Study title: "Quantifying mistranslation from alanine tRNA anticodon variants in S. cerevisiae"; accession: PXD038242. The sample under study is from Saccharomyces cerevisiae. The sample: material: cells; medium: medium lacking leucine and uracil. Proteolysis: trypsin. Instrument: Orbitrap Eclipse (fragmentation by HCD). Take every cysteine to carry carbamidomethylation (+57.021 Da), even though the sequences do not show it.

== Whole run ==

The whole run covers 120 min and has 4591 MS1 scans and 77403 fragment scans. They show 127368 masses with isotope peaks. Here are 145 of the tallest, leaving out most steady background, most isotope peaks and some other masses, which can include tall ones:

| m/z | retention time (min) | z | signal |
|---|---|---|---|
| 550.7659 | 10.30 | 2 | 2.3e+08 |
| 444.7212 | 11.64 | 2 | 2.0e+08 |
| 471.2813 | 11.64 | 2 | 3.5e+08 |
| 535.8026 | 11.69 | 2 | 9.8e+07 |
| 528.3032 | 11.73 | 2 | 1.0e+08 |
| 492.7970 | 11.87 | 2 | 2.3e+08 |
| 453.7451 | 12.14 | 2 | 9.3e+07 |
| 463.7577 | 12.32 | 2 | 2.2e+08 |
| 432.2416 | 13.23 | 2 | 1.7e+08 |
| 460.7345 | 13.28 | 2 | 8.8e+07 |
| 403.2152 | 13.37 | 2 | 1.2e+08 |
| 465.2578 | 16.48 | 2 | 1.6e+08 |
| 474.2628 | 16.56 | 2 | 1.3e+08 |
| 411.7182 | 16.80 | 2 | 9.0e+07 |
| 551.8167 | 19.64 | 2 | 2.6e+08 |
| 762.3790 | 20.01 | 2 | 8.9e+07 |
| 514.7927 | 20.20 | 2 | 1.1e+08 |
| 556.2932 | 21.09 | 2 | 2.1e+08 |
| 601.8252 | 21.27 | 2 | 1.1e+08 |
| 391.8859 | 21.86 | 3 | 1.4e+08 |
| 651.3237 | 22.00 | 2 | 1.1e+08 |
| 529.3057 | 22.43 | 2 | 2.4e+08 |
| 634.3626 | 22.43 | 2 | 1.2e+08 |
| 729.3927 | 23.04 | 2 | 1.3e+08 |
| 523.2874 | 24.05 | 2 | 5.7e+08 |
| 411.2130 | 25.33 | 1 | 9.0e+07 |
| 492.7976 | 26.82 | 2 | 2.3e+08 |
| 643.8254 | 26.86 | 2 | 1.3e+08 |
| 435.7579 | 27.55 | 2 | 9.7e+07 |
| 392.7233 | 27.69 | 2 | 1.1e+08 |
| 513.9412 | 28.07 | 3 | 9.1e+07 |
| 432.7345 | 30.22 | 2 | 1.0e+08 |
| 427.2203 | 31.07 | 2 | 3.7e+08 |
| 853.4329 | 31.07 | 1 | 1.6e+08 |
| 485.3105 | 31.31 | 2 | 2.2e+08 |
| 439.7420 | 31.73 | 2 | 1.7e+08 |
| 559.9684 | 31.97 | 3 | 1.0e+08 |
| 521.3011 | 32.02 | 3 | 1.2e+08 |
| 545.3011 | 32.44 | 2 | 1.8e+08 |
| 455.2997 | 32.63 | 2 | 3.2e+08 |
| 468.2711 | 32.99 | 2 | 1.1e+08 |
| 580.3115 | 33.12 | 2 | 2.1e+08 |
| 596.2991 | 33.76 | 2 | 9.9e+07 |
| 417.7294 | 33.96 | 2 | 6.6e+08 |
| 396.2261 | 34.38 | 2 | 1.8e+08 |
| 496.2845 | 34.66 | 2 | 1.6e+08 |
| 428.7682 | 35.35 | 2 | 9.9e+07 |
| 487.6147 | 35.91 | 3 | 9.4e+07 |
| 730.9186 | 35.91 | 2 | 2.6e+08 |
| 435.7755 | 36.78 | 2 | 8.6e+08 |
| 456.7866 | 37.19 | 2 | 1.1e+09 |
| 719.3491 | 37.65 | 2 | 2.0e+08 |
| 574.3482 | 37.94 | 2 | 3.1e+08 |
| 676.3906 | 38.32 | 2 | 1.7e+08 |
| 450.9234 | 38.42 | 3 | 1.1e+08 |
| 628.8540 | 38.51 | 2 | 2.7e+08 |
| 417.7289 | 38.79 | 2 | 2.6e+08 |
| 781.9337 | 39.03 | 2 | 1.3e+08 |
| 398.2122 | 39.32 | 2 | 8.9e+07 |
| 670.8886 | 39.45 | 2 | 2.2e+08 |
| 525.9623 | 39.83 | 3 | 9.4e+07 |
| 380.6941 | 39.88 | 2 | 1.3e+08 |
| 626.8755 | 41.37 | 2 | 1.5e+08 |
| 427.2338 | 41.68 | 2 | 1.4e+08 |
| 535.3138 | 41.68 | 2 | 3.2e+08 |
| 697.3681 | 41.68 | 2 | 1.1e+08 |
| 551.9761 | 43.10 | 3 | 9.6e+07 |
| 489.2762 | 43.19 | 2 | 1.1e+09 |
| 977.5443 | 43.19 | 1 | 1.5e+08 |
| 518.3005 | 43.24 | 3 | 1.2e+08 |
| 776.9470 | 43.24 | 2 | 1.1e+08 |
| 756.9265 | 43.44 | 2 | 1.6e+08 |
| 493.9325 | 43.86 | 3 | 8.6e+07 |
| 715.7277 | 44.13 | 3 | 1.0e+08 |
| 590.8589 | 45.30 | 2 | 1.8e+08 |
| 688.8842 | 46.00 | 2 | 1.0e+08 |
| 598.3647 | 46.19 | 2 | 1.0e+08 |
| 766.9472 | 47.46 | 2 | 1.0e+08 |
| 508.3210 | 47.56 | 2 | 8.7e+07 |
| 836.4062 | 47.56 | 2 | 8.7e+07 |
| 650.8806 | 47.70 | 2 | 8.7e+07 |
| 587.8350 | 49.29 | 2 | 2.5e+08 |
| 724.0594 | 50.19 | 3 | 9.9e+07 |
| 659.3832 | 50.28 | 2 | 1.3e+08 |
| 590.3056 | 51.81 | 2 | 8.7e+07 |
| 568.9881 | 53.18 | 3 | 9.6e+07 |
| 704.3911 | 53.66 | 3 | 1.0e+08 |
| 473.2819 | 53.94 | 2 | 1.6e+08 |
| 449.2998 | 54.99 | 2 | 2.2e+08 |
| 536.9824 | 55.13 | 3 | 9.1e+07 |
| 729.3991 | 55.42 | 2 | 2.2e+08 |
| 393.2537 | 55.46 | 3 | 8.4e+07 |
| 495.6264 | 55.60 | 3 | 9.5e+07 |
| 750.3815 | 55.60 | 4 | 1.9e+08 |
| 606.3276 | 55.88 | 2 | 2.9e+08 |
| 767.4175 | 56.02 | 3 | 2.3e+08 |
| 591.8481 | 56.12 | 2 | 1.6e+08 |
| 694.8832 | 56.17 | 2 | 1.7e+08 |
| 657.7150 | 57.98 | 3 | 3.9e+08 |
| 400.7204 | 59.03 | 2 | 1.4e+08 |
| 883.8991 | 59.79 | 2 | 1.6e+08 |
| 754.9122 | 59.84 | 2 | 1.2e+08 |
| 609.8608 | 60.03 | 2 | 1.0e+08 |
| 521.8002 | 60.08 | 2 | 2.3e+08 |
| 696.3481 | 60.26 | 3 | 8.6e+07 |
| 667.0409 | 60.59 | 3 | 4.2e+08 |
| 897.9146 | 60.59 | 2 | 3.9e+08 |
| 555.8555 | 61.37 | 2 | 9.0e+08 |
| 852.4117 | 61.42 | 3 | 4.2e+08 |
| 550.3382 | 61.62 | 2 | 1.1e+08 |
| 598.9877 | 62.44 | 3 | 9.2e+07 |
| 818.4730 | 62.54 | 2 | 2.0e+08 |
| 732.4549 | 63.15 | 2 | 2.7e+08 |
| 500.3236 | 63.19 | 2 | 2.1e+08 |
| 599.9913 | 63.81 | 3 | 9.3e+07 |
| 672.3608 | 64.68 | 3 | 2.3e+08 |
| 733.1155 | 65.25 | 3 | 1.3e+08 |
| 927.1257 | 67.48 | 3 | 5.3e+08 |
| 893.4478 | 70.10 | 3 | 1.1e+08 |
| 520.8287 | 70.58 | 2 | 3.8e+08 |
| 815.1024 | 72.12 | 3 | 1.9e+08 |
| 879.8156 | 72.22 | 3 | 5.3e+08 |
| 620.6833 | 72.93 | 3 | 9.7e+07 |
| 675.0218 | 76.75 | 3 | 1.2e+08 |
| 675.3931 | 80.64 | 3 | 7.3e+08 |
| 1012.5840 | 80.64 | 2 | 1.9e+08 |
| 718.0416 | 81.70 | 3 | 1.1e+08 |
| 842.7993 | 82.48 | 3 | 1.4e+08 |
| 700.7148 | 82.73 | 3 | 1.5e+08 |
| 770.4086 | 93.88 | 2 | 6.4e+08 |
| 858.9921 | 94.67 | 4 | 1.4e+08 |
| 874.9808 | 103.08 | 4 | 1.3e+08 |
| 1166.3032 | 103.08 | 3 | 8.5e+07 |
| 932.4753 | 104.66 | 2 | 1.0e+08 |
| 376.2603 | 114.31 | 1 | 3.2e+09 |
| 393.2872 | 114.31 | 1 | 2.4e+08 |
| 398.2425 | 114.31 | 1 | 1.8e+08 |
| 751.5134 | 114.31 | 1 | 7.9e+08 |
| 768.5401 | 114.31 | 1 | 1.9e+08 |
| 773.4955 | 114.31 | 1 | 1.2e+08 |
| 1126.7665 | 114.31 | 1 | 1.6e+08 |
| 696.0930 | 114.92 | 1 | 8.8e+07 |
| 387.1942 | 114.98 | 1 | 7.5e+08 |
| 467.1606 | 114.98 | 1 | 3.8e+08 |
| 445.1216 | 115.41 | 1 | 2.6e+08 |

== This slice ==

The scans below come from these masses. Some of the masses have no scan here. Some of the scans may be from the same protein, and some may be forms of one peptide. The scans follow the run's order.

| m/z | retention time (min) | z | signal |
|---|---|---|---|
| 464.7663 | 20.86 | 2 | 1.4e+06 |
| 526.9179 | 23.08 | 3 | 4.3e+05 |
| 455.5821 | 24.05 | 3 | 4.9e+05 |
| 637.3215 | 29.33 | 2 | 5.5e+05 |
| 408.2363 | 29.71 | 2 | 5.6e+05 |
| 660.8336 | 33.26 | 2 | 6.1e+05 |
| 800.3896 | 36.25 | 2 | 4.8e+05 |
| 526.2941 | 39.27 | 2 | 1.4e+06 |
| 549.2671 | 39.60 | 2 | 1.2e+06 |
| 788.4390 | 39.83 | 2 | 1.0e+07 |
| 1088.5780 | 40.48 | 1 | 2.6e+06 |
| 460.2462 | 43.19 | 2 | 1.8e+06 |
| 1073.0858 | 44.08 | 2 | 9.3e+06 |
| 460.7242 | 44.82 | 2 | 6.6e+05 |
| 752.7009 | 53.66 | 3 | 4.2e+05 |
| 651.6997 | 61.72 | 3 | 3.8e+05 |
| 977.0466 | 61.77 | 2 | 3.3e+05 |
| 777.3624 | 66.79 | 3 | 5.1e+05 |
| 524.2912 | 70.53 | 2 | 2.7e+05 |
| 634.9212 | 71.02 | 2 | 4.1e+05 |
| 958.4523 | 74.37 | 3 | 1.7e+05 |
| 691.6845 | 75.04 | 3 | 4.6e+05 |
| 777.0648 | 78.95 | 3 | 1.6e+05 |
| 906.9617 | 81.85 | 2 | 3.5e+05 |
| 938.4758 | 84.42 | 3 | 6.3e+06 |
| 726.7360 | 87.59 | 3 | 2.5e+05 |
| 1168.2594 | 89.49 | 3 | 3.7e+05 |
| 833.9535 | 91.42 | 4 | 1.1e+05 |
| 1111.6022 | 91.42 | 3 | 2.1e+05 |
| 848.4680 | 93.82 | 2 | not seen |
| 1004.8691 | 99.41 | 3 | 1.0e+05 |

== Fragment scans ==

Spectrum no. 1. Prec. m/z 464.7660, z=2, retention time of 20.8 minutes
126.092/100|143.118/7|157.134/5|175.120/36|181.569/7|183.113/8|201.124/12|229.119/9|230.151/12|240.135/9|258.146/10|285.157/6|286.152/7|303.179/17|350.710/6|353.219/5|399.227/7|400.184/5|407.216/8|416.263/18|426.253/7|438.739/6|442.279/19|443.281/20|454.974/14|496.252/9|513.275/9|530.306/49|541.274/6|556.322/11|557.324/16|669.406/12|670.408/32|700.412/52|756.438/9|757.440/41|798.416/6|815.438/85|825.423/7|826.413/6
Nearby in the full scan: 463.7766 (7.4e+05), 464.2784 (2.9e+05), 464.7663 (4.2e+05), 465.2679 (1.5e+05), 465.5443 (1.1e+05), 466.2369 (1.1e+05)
Annotation: y1 +R 175.120, y2 +Q 303.179, y3 +I 416.263, y4 +N 530.306, y5 +K[Acetyl] 700.412, y5(2+) 350.710, y6 +D 815.438, b2 +LD 229.119, b3 +K[Acetyl] 399.227, y2-17 286.152, y6-17 798.416, a2 201.124, int(K[Acetyl]N) 285.157, int(DK[Acetyl]N) 400.184, imm K(ac)-17 126.092, imm K(ac) 143.118
Likeliest peptide: LDK[Acetyl]NIQR - very high
From: Superkiller protein 3 (SKI3, P17883)

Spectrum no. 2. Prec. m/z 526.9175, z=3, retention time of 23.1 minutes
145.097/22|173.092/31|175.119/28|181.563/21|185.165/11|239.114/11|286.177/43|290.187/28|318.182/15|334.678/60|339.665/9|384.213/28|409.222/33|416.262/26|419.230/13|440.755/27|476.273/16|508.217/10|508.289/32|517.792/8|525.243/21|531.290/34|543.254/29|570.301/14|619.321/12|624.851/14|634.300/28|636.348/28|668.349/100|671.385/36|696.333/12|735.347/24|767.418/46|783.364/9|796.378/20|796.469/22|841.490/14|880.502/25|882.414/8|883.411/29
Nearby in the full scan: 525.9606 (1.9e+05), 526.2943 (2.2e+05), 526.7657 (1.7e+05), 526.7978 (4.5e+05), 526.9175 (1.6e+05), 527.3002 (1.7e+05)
Annotation: y1 +R 175.119, y3 +SF 409.222, y4 +V 508.289, y5 +Q 636.348, y6 +C 796.378, y7 +S 883.411, b2 +HT 239.114, b6 696.333, b7 +S 783.364, y5-17 619.321, b5-18 508.217, b6-18(2+) 339.665
Likeliest peptide: HTEGTK[Acetyl]SCQVSFR - very high
From: Silencing boundary-establishment protein FUB1 (FUB1, P25659)

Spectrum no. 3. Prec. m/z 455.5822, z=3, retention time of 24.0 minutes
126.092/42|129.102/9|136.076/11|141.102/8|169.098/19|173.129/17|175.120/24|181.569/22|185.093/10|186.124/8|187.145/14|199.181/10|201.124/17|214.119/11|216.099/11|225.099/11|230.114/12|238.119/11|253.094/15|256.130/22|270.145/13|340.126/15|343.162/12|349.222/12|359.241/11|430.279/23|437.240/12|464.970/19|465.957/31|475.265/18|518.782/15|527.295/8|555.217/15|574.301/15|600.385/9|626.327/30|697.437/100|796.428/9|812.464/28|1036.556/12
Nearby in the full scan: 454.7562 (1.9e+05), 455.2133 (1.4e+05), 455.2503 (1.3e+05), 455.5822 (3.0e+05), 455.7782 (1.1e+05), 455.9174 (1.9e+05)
Annotation: y1 +R 175.120, y3 +AL 359.241, y4 +A 430.279, y5 +K[Acetyl] 600.385, y6 +P 697.437, y6(2+) 349.222, y7 +D 812.464, y8(2+) +H 475.265, y9 +S 1036.556, y9(2+) 518.782, y11(2+) +SQ 626.327, b2 +LS 201.124, y10-17(2+) 574.301, a2 173.129, int(SQ) 216.099, int(SH) 225.099, int(HD) 253.094, int(SHD) 340.126, imm K(ac)-17 126.092
Likeliest peptide: LSQSHDPK[Acetyl]AALR - very high
From: Type 2A phosphatase activator TIP41 (TIP41, Q12199)

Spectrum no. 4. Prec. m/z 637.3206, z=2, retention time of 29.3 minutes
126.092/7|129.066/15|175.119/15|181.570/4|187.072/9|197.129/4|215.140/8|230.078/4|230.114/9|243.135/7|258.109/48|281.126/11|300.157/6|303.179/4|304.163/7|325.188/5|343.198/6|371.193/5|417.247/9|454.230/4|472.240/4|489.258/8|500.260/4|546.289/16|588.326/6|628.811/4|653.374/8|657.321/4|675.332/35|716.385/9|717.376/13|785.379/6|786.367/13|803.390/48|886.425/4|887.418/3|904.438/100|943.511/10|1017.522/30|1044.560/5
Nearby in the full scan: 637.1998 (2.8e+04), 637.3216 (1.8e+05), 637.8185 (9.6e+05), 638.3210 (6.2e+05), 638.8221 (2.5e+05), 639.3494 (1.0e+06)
Annotation: y1 +R 175.119, y2 +Q 303.179, y3 +W 489.258, y4 +V 588.326, y5 +Q 716.385, y7 +GK[Acetyl] 943.511, y8 +T 1044.560, b2 +ND 230.078, b7 785.379, precursor-17(2+) 628.811, imm K(ac)-17 126.092
Likeliest peptide: NDTGK[Acetyl]QVWQR - high
From: Superkiller protein 3 (SKI3, P17883)

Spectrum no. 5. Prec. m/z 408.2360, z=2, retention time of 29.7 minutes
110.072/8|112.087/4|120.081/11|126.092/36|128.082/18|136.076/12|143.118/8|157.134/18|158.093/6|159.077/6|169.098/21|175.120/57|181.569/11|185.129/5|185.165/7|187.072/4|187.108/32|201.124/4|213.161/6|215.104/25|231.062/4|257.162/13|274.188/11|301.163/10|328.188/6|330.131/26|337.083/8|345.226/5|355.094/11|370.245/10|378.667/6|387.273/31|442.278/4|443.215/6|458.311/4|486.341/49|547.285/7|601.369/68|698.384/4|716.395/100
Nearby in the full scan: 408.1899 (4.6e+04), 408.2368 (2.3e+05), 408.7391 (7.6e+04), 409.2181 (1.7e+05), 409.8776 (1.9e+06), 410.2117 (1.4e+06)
Annotation: y1 +R 175.120, y2 +V 274.188, y3 +L 387.273, y4 +V 486.341, y5 +D 601.369, y6 +D 716.395, b2 +VD 215.104, b3 +D 330.131, y1-17 158.093, y2-17 257.162, y3-17 370.245, y6-18 698.384, a2 187.108, int(VL-28) 185.165, int(VL) 213.161, int(DD) 231.062, int(DVL) 328.188, int(DDVL) 443.215, imm R-17 112.087
Likeliest peptide: VDDVLVR - very high
From: Type 2A phosphatase activator TIP41 (TIP41, Q12199)

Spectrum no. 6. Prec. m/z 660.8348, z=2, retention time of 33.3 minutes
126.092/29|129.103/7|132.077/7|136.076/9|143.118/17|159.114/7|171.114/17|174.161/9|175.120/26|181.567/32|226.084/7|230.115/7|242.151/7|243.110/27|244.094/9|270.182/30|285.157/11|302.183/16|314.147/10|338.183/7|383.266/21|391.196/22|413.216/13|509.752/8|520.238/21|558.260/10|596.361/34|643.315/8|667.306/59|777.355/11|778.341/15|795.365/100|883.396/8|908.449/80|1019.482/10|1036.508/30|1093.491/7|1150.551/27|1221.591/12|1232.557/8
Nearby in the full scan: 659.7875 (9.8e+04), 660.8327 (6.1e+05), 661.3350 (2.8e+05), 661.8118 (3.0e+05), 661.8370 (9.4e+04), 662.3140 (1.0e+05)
Annotation: y1 +R 175.120, y3 +SE 391.196, y4 +E 520.238, y5 +F 667.306, y6 +Q 795.365, y7 +L 908.449, y8 +Q 1036.508, y9 +N 1150.551, y10 +A 1221.591, b2 +VA 171.114, b3 +N 285.157, b4 +Q 413.216, y6-18 777.355, y6-17 778.341, y8-17 1019.482, y8-18(2+) 509.752, a2 143.118, int(QL) 242.151, int(NQ) 243.110, int(ANQ) 314.147
Likeliest peptide: VANQLQFESER - very high
From: Vacuolar protein sorting-associated protein 52 (VPS52, P39904)

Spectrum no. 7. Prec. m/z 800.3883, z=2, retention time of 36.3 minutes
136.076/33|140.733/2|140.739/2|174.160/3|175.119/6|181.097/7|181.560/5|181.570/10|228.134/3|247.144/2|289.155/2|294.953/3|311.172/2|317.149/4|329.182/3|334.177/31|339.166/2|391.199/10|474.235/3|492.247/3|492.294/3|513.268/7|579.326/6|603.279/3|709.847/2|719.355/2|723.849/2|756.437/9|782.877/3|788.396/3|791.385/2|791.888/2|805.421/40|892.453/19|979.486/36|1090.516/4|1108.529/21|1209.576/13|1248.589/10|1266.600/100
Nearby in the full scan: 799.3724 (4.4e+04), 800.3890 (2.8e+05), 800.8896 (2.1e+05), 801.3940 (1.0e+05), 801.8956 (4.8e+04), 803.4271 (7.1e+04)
Annotation: y1 +R 175.119, y3 +K[Acetyl]F 492.294, y4 +S 579.326, y6 +PE 805.421, y7 +S 892.453, y8 +S 979.486, y9 +E 1108.529, y10 +T 1209.576, y11 +G 1266.600, b2 +YK[Acetyl] 334.177, b3 +G 391.199, b4 +T 492.247, y6-17 788.396, y9-18 1090.516, y11-18 1248.589, y12-18(2+) 709.847, b2-17 317.149, b4-18 474.235, b5-18 603.279, precursor-18(2+) 791.385, int(K[Acetyl]G) 228.134, int(K[Acetyl]GT-18) 311.172, int(K[Acetyl]GT) 329.182, imm Y 136.076, precursor-18(2+) M+1 791.888
Likeliest peptide: YK[Acetyl]GTESSPESK[Acetyl]FR - high
From: Type 2A phosphatase activator TIP41 (TIP41, Q12199)

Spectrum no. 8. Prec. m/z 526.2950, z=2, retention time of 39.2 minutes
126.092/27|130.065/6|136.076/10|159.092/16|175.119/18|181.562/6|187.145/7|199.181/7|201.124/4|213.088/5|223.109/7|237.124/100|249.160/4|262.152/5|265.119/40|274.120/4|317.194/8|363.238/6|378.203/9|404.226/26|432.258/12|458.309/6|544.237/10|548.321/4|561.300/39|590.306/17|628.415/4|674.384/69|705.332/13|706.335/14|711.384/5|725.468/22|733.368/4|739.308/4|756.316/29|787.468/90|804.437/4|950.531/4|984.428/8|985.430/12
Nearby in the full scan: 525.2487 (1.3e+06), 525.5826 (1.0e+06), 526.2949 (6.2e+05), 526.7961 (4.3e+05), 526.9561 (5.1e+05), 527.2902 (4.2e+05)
Annotation: y1 +R 175.119, y2 +S 262.152, y3 +K[Acetyl] 432.258, y4 +E 561.300, y5 +L 674.384, y6 +L 787.468, y7 +Y 950.531, b2 +TY 265.119, b3 +L 378.203, a2 237.124, imm K(ac)-17 126.092, imm Y 136.076
Likeliest peptide: TYLLEK[Acetyl]SR - very high
From: Myosin-4 (MYO4, P32492)

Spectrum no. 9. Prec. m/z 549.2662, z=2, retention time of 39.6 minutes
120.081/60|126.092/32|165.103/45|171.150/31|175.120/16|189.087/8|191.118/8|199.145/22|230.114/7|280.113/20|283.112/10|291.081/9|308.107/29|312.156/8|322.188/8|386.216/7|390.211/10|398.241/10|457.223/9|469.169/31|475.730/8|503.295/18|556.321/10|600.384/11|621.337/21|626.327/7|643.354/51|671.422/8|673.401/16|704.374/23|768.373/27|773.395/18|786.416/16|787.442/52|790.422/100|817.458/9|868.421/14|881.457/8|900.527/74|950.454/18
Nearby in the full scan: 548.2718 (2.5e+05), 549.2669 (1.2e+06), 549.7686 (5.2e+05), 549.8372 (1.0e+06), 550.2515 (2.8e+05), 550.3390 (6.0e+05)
Annotation: y2 +PN 230.114, y3 +R 386.216, y4 +K[Acetyl] 556.321, y5 +S 643.354, y6 +F 790.422, y7 +C 950.454, y7(2+) 475.730, b2 +FC 308.107, b6 868.421, y5-17 626.327, y6-17 773.395, a2 280.113, imm F 120.081, imm K(ac)-17 126.092
Likeliest peptide: FCFSK[Acetyl]RPN - very high
From: tRNA (guanine-N(7)-)-methyltransferase non-catalytic subunit TRM82 (TRM82, Q03774)

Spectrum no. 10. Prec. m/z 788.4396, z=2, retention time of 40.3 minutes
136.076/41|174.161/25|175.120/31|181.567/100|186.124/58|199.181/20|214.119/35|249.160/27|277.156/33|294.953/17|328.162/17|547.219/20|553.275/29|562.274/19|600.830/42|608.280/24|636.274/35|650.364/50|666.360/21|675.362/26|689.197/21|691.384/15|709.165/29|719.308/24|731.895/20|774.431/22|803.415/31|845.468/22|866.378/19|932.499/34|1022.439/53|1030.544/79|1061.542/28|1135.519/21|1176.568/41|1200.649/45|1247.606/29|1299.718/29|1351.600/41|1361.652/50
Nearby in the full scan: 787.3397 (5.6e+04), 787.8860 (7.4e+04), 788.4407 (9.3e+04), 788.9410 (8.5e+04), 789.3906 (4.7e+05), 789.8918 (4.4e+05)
Annotation: no ion series assigned
Likeliest peptide: unidentified

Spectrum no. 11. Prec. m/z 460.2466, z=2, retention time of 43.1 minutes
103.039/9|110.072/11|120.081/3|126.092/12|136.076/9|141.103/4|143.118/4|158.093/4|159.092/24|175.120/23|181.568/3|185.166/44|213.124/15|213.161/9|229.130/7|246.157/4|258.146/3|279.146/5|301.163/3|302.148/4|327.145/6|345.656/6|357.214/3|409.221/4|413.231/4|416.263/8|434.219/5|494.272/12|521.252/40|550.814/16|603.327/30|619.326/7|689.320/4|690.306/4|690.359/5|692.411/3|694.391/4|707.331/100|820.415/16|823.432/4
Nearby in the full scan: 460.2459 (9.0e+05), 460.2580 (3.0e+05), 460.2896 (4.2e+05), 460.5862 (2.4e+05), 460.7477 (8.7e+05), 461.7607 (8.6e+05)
Annotation: no ion series assigned
Likeliest peptide: unassigned

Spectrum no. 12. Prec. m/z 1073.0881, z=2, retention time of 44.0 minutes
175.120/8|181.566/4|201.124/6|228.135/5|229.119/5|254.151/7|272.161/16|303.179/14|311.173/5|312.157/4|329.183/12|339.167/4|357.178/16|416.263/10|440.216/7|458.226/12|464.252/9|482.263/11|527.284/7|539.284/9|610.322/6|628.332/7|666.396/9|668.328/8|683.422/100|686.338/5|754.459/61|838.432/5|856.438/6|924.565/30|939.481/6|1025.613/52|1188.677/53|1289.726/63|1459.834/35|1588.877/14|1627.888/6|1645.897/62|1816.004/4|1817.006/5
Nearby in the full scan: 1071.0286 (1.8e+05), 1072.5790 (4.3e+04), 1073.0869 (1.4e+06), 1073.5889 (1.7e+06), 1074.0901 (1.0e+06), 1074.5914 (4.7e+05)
Annotation: no ion series assigned
Likeliest peptide: not identified

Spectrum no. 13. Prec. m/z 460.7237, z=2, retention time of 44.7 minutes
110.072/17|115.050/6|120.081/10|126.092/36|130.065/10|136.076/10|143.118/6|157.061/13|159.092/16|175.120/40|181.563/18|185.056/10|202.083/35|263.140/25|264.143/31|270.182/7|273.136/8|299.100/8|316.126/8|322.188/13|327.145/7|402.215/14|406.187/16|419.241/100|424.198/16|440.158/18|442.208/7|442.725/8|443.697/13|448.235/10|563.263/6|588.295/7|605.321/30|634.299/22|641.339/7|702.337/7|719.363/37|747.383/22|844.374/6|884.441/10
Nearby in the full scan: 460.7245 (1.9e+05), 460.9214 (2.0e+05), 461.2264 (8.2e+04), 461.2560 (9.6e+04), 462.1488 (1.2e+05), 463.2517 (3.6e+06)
Annotation: y1 +R 175.120, y2 +F 322.188, y3 +P 419.241, y4 +W 605.321, y5 +N 719.363, b2 +SN 202.083, b3 +N 316.126, y3-17 402.215, y4-17 588.295, y5-17 702.337, b2-17 185.056, b3-17 299.100, imm F 120.081, imm W 159.092
Likeliest peptide: SNNWPFR - very high
From: Superkiller protein 3 (SKI3, P17883)

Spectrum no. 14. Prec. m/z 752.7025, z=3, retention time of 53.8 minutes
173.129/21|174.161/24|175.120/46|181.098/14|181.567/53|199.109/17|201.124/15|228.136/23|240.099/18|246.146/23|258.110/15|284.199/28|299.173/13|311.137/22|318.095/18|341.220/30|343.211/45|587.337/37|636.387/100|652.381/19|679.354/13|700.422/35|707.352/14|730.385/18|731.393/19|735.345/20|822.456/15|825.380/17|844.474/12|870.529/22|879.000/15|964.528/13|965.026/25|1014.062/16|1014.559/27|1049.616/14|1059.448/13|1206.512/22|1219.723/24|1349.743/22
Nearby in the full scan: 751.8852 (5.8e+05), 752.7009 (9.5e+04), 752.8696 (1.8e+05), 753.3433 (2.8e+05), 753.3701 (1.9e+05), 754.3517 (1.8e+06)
Annotation: y1 +R 175.120, y3 +PA 343.211, y5 +MI 587.337, y6 +I 700.422, y7 +K[Acetyl] 870.529, b3 +SDD 318.095
Likeliest peptide: SDDAPEEQNTEK[Acetyl]K[Acetyl]IMIPAR - very low
From: Myosin-4 (MYO4, P32492), if the peptide is right

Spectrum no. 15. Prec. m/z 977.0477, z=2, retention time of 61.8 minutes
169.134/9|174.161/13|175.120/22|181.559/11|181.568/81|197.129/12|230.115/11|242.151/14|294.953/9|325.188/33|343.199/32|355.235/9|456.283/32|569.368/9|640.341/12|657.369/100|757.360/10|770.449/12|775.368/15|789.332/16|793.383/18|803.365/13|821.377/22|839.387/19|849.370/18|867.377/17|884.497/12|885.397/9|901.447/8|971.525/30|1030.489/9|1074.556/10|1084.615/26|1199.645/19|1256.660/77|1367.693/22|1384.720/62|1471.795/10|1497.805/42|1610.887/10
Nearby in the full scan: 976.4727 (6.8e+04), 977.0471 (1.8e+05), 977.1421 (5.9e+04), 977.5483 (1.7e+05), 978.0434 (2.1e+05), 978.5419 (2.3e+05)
Annotation: y1 +R 175.120, y5 657.369, y6 +I 770.449, y7 +N 884.497, y8 +S 971.525, y9 +L 1084.615, y10 +D 1199.645, y11 +G 1256.660, y12 +Q 1384.720, y13 +L 1497.805, y14 +L 1610.887, b3 +LTQ 343.199, b4 +L 456.283, b5 +L 569.368, y5-17 640.341, y12-17 1367.693, b2-18 197.129, b3-18 325.188, int(TQ) 230.115, int(QL) 242.151, int(QLL) 355.235
Likeliest peptide: LTQLLQGDLSNIPSK[Acetyl]QR - very high
From: Myosin-4 (MYO4, P32492)

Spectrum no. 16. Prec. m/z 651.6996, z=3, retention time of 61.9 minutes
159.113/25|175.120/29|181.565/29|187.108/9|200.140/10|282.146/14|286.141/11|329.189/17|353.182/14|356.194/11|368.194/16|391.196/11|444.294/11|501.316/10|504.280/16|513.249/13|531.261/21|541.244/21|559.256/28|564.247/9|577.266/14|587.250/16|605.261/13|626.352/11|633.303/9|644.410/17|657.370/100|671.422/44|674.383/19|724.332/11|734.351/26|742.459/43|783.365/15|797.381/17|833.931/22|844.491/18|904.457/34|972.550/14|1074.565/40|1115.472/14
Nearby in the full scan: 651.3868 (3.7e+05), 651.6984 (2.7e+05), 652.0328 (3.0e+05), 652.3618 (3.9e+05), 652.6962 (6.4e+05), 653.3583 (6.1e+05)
Annotation: y1 +R 175.120, y5 657.370, y5(2+) 329.189
Likeliest peptide: LTQLLQGDLSNIPSK[Acetyl]QR - low
From: Myosin-4 (MYO4, P32492), if the peptide is right

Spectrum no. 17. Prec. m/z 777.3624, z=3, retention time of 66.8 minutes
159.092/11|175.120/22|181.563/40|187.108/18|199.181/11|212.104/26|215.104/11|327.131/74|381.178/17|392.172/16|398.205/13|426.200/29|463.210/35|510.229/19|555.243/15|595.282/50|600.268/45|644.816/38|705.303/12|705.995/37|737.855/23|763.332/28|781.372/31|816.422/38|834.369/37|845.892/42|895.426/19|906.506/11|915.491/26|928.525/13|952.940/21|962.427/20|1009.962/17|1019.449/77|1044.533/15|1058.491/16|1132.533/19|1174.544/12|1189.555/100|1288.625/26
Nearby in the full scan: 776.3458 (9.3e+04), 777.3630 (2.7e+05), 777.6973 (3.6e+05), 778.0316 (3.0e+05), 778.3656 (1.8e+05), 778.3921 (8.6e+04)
Annotation: y1 +R 175.120, y3 +CG 392.172, y4 +A 463.210, y5 +H 600.268, y6 +Y 763.332, y7 +A 834.369, y8 +Q 962.427, y9 +G 1019.449, y9(2+) 510.229, y10 +L 1132.533, y11 +G 1189.555, y11(2+) 595.282, y12 +V 1288.625, y12(2+) 644.816, y13(2+) +W 737.855, y14(2+) +S 781.372, y15(2+) +E 845.892, y16(2+) +V 895.426, y17(2+) +D 952.940, y18(2+) +N 1009.962, y19(2+) +P 1058.491, y19(3+) 705.995, b2 +VD 215.104, b4 +PN 426.200, a2 187.108, a4 398.205, int(PN) 212.104, int(DPN) 327.131, int(PNDVE) 555.243, imm W 159.092
Likeliest peptide: VDPNDVESWVGLGQAYHACGR - very high
From: Superkiller protein 3 (SKI3, P17883)

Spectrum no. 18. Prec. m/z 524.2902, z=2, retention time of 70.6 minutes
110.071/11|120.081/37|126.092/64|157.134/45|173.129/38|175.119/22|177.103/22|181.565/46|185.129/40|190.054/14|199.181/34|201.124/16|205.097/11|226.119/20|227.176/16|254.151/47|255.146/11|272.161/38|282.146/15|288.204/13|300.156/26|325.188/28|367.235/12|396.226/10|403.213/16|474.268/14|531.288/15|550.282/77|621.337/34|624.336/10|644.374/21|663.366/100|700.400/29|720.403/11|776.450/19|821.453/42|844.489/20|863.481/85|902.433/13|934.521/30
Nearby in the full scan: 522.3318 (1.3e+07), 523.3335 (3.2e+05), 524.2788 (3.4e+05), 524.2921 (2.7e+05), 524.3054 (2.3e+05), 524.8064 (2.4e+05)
Annotation: no ion series assigned
Likeliest peptide: none found
Seems to contain ions of: LASILFMPR, 2+, precursor 524.31. Ions: y1 175.119, b2 185.129, b3 272.161, y3 403.213, y4 550.282, y5 663.366, y6 776.450, y7 863.481, y8 934.521

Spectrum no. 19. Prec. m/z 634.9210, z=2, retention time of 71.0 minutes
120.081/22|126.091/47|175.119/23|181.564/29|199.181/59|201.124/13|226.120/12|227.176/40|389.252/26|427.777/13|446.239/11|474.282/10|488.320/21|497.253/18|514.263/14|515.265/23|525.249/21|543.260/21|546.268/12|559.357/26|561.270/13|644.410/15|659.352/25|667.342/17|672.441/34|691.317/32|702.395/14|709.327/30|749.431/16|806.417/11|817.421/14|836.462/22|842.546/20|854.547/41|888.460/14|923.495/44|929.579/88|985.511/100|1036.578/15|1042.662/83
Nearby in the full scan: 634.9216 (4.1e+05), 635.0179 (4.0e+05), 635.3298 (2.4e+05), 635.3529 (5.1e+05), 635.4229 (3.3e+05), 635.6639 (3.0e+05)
Annotation: y1 +R 175.119, y3 +TL 389.252, y4 +K[Acetyl] 559.357, y5 +I 672.441, y6 +K[Acetyl] 842.546, y7 +S 929.579, y8 +I 1042.662, b2 +LI 227.176, a2 199.181, imm K(ac)-17 126.091
Likeliest peptide: LIISK[Acetyl]IK[Acetyl]TLR - high
From: Vacuolar protein sorting-associated protein 52 (VPS52, P39904)

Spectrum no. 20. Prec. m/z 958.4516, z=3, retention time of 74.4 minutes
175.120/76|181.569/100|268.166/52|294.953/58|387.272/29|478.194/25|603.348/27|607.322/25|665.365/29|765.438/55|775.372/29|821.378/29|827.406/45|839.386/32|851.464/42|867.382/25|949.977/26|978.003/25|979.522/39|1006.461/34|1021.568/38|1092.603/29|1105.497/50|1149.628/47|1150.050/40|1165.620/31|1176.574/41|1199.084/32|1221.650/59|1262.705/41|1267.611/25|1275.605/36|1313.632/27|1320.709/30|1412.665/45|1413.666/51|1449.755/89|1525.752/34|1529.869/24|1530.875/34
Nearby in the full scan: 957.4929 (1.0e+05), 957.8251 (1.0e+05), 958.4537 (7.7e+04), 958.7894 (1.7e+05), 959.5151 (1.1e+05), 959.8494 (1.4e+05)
Annotation: y1 +R 175.120, y6 827.406, y8 +YD 1105.497, y9 +K[Acetyl] 1275.605, y10 +H 1412.665, y11 +I 1525.752, b4 478.194, y10 M+1 1413.666
Likeliest peptide: FTNDVNDDSLNIIHK[Acetyl]YDWTYTTR - high
From: Type 2A phosphatase activator TIP41 (TIP41, Q12199)

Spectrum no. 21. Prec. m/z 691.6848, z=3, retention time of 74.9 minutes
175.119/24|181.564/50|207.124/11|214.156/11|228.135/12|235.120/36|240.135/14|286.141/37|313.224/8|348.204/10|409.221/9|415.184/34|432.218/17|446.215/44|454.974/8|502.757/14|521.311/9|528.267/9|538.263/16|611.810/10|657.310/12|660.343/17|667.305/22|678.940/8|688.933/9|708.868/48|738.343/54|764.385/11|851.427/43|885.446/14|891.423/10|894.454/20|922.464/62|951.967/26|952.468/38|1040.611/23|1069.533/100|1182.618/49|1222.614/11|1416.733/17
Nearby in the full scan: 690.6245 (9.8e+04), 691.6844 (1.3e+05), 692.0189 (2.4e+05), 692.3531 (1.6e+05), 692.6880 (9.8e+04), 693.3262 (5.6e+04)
Annotation: y1 +R 175.119, y3 +AY 409.221, y4 +E 538.263, y5 +E 667.305, y6 +A 738.343, y7 +I 851.427, y8 +A 922.464, y9 +F 1069.533, y10 +L 1182.618, y11(2+) +H 660.343, y12 +P 1416.733, y12(2+) 708.868, y15(2+) +ELE 894.454, y16(2+) +D 951.967, b2 +K[Acetyl]D 286.141, b3 +E 415.184, b4 +L 528.267, b5 +E 657.310, b7 +PH 891.423, b7(2+) 446.215, b8(2+) +L 502.757, b10 +FA 1222.614, b10(2+) 611.810, y13-18(2+) 764.385, y15-18(2+) 885.446, int(PH-28) 207.124, int(PH) 235.120, int(PHL) 348.204, y16(2+) M+1 952.468
Likeliest peptide: K[Acetyl]DELEPHLFAIAEEAYR - high; [Acetyl]-KDELEPHLFAIAEEAYR - very low
From: Myosin-4 (MYO4, P32492)

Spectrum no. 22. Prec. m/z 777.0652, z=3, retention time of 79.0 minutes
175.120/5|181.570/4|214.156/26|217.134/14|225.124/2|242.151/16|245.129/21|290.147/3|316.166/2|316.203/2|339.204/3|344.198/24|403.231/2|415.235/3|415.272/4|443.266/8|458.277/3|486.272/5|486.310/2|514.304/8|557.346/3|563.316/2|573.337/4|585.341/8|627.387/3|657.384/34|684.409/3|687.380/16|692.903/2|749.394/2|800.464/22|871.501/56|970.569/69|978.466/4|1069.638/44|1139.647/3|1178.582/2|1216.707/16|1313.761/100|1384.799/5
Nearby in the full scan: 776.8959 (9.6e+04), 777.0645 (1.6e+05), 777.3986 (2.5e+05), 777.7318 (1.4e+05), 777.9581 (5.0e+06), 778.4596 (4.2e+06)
Annotation: y1 +R 175.120, y5 563.316, y6 +W 749.394, y8 +ND 978.466, y10 +SI 1178.582
Likeliest peptide: ATLPLEDNPSISINDWTISSR - high
From: Type 2A phosphatase activator TIP41 (TIP41, Q12199)

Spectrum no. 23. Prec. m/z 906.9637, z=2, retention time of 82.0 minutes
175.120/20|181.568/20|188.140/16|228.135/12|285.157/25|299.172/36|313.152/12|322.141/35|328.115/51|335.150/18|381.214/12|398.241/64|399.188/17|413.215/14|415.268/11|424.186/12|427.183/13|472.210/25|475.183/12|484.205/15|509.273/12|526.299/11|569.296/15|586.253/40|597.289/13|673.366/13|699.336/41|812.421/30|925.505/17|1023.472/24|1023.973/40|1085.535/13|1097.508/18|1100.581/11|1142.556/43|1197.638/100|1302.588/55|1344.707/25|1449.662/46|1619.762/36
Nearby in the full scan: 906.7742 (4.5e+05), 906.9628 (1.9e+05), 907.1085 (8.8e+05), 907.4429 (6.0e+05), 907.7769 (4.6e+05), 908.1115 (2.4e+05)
Annotation: y1 +R 175.120, y8 1100.581, y9 +P 1197.638, y10 +F 1344.707, b3 +SAY 322.141
Likeliest peptide: SAYFFPNNLK[Acetyl]VWER - high
From: Superkiller protein 3 (SKI3, P17883)

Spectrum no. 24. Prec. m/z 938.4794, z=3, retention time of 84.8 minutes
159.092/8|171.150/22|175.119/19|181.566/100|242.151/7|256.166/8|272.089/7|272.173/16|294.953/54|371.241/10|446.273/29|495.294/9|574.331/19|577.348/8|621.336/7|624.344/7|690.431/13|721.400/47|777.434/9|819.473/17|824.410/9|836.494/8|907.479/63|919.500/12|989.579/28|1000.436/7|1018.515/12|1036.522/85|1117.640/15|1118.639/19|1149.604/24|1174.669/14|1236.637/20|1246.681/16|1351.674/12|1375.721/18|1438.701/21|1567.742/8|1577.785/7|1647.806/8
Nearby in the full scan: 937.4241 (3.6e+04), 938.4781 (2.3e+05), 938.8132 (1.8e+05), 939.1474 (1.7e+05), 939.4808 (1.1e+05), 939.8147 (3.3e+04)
Annotation: y1 +R 175.119, y4 +SAL 446.273, y5 +Q 574.331, y6 +F 721.400, y7 +W 907.479, y8 +E 1036.522, y9 +I 1149.604, y10 +S 1236.637, y11 +D 1351.674, y12 +S 1438.701, y13 +E 1567.742, b3 +VVG 256.166, b6 +IAH 577.348, b7 +L 690.431, b8 +E 819.473, b9 +K[Acetyl] 989.579, b9(2+) 495.294, b10 +Q 1117.640, b11 +E 1246.681, b12 +E 1375.721, b14 +SD 1577.785, y8-18 1018.515, a2 171.150, int(GIA) 242.151, imm W 159.092, b10 M+1 1118.639
Likeliest peptide: VVGIAHLEK[Acetyl]QEESDSIEWFQSALR - very high
From: Superkiller protein 3 (SKI3, P17883)

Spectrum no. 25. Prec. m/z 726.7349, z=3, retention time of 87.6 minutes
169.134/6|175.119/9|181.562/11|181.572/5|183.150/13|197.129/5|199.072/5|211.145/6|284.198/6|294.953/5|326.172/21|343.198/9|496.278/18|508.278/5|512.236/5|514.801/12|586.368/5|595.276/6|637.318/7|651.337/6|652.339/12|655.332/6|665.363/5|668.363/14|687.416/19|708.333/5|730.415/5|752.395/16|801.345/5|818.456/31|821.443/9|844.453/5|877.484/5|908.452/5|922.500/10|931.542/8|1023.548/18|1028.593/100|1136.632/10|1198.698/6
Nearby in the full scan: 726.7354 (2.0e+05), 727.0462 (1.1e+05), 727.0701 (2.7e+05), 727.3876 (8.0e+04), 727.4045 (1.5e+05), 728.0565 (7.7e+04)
Annotation: y1 +R 175.119, y4 +QLK[Acetyl] 586.368, y5 +T 687.416, y6 +M 818.456, y7 +I 931.542, y8 +P 1028.593, y8(2+) 514.801, y9 +K[Acetyl] 1198.698, b6 655.332, b2-18 199.072, b5-18 508.278, b6-18 637.318, int(PV-28) 169.134, int(LP-28) 183.150, int(PV) 197.129, int(LP) 211.145, int(LK[Acetyl]) 284.198, int(PVE) 326.172, int(TQL) 343.198, int(PDLK[Acetyl]) 496.278, int(PVEPDL) 651.337
Likeliest peptide: ESLPVEPDLK[Acetyl]PIMTQLK[Acetyl]R - high
From: Silencing boundary-establishment protein FUB1 (FUB1, P25659)

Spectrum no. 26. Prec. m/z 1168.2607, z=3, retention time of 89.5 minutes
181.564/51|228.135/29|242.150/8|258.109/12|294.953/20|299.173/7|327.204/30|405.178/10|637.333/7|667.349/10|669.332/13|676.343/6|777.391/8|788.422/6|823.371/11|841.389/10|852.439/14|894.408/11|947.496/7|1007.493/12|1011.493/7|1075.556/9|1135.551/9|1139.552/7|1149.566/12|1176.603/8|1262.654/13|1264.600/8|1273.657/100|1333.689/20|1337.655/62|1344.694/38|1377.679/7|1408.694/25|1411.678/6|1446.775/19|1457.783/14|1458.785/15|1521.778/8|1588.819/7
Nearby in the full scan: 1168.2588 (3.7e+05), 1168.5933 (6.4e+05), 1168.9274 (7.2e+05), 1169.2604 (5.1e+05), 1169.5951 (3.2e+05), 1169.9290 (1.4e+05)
Annotation: no ion series assigned
Likeliest peptide: unassigned

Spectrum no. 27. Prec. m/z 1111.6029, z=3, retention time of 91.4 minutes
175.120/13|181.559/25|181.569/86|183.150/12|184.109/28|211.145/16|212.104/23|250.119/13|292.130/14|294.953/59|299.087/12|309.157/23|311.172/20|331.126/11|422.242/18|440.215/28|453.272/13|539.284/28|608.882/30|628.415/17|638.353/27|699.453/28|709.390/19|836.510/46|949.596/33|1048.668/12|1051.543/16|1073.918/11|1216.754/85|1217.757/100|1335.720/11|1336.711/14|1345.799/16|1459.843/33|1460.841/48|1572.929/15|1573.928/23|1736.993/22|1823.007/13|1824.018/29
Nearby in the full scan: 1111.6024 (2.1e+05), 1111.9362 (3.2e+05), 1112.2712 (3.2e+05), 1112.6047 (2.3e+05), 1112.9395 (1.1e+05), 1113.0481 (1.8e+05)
Annotation: y1 +R 175.120, y4 +IK[Acetyl]K[Acetyl] 628.415, y5 +A 699.453, y6 +H 836.510, y7 +L 949.596, y8 +V 1048.668, y10 +PA 1216.754, y10(2+) 608.882, y11 +E 1345.799, y12 +N 1459.843, y13 +L 1572.929, b2 +NP 212.104, b3 +P 309.157, b4 +I 422.242, b3-17 292.130, a2 184.109, int(PI-28) 183.150, int(PI) 211.145, int(PILE) 453.272, y10 M+1 1217.757, y12 M+1 1460.841, y13 M+1 1573.928
Likeliest peptide: NPPILESTDDLTTLSYLNEPAVLHAIK[Acetyl]K[Acetyl]R - high
From: Myosin-4 (MYO4, P32492)

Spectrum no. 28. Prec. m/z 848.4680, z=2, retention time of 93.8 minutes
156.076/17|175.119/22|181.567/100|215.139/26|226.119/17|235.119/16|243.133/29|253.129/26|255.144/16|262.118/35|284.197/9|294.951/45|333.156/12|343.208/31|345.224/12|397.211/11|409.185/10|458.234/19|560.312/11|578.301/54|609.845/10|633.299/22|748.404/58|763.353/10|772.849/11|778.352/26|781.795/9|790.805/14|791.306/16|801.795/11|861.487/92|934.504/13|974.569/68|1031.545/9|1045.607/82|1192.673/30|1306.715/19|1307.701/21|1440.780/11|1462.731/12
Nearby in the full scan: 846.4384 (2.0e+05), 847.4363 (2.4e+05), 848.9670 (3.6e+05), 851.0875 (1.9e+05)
Annotation: y1 +R 175.119, y5 578.301, y6 +K[Acetyl] 748.404, y7 +I 861.487, y8 +I 974.569, y9 +A 1045.607, y10 +F 1192.673, y11 +N 1306.715, b2 +EL 243.133, b5-18 633.299, a2 215.139, int(FN) 262.118, int(IK[Acetyl]) 284.197, int(NFA) 333.156, int(FNF) 409.185
Likeliest peptide: ELFNFAIIK[Acetyl]GQFAR - very high
From: Superkiller protein 3 (SKI3, P17883)

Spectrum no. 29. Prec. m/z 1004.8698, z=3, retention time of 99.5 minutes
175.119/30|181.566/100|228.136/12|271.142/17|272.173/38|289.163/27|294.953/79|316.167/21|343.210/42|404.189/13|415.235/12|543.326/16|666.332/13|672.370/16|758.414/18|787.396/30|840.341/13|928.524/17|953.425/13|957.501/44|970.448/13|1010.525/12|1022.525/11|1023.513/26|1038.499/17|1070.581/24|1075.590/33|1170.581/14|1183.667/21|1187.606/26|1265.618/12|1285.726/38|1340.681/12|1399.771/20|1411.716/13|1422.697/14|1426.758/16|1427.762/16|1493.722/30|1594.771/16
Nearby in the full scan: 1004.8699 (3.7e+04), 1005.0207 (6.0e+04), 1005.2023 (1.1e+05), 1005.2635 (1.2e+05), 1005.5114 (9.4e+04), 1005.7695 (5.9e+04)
Annotation: y1 +R 175.119, y2 +N 289.163, y3 +D 404.189, y6 +QIL 758.414, y7 +K[Acetyl] 928.524, y8 +F 1075.590, y10 +PI 1285.726, y11 +N 1399.771, b10 1023.513, b11 +F 1170.581, b12 +K[Acetyl] 1340.681, b13 +A 1411.716
Likeliest peptide: DSVSLGHLDVFK[Acetyl]ATTNPIFK[Acetyl]QILDNR - low
From: Myosin-4 (MYO4, P32492), if the peptide is right

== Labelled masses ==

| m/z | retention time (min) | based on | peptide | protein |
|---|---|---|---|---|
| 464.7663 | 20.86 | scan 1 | LDK[Acetyl]NIQR | SKI3 |
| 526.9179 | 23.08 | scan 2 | HTEGTK[Acetyl]SCQVSFR | FUB1 |
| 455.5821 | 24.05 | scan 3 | LSQSHDPK[Acetyl]AALR | TIP41 |
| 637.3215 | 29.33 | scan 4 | NDTGK[Acetyl]QVWQR | SKI3 |
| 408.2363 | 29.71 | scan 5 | VDDVLVR | TIP41 |
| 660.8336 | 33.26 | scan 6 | VANQLQFESER | VPS52 |
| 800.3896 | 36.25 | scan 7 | YK[Acetyl]GTESSPESK[Acetyl]FR | TIP41 |
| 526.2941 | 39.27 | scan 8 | TYLLEK[Acetyl]SR | MYO4 |
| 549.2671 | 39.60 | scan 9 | FCFSK[Acetyl]RPN | TRM82 |
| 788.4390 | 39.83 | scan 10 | unknown | - |
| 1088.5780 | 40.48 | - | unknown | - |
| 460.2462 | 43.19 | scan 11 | unknown | - |
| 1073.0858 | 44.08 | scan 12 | unknown | - |
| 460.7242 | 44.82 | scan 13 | SNNWPFR | SKI3 |
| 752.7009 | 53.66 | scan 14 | SDDAPEEQNTEK[Acetyl]K[Acetyl]IMIPAR (only a guess) | MYO4, if the peptide is right |
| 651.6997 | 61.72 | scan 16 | LTQLLQGDLSNIPSK[Acetyl]QR (uncertain) | MYO4, if the peptide is right |
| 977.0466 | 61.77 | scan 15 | LTQLLQGDLSNIPSK[Acetyl]QR | MYO4 |
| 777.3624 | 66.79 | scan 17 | VDPNDVESWVGLGQAYHACGR | SKI3 |
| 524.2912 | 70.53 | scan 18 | unknown | - |
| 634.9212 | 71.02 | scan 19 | LIISK[Acetyl]IK[Acetyl]TLR | VPS52 |
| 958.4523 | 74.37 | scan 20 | FTNDVNDDSLNIIHK[Acetyl]YDWTYTTR | TIP41 |
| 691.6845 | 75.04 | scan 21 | K[Acetyl]DELEPHLFAIAEEAYR (site uncertain) | MYO4 |
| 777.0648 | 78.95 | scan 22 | ATLPLEDNPSISINDWTISSR | TIP41 |
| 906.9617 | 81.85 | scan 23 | SAYFFPNNLK[Acetyl]VWER | SKI3 |
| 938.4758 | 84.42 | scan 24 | VVGIAHLEK[Acetyl]QEESDSIEWFQSALR | SKI3 |
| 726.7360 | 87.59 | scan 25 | ESLPVEPDLK[Acetyl]PIMTQLK[Acetyl]R | FUB1 |
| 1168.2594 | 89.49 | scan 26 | unknown | - |
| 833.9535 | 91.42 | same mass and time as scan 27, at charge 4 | NPPILESTDDLTTLSYLNEPAVLHAIK[Acetyl]K[Acetyl]R | MYO4 |
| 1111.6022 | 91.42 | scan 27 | NPPILESTDDLTTLSYLNEPAVLHAIK[Acetyl]K[Acetyl]R | MYO4 |
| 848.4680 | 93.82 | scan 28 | ELFNFAIIK[Acetyl]GQFAR | SKI3 |
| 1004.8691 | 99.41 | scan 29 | DSVSLGHLDVFK[Acetyl]ATTNPIFK[Acetyl]QILDNR (only a guess) | MYO4, if the peptide is right |

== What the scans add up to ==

- Scans 1, 4, 13, 17, 23, 24 and 28: 7 peptides of Superkiller protein 3 (SKI3, P17883). These scans cover residues 700-751, 1178-1191 and 1353-1383 of its 1432 residues.
- Scans 2 and 25: 2 peptides of Silencing boundary-establishment protein FUB1 (FUB1, P25659). These scans cover residues 26-38 and 101-118 of its 250 residues.
- Scans 3, 5, 7, 20 and 22: 5 peptides of Type 2A phosphatase activator TIP41 (TIP41, Q12199). These scans cover residues 82-102, 188-223, 283-289 and 324-335 of its 356 residues.
- Scans 6 and 19: 2 peptides of Vacuolar protein sorting-associated protein 52 (VPS52, P39904). These scans cover residues 206-215 and 439-449 of its 641 residues.
- Scans 8, 15, 21 and 27: 4 peptides of Myosin-4 (MYO4, P32492). These scans cover residues 66-94, 134-150, 249-256 and 964-980 of its 1471 residues. Scans 14, 16 and 29 may belong here too.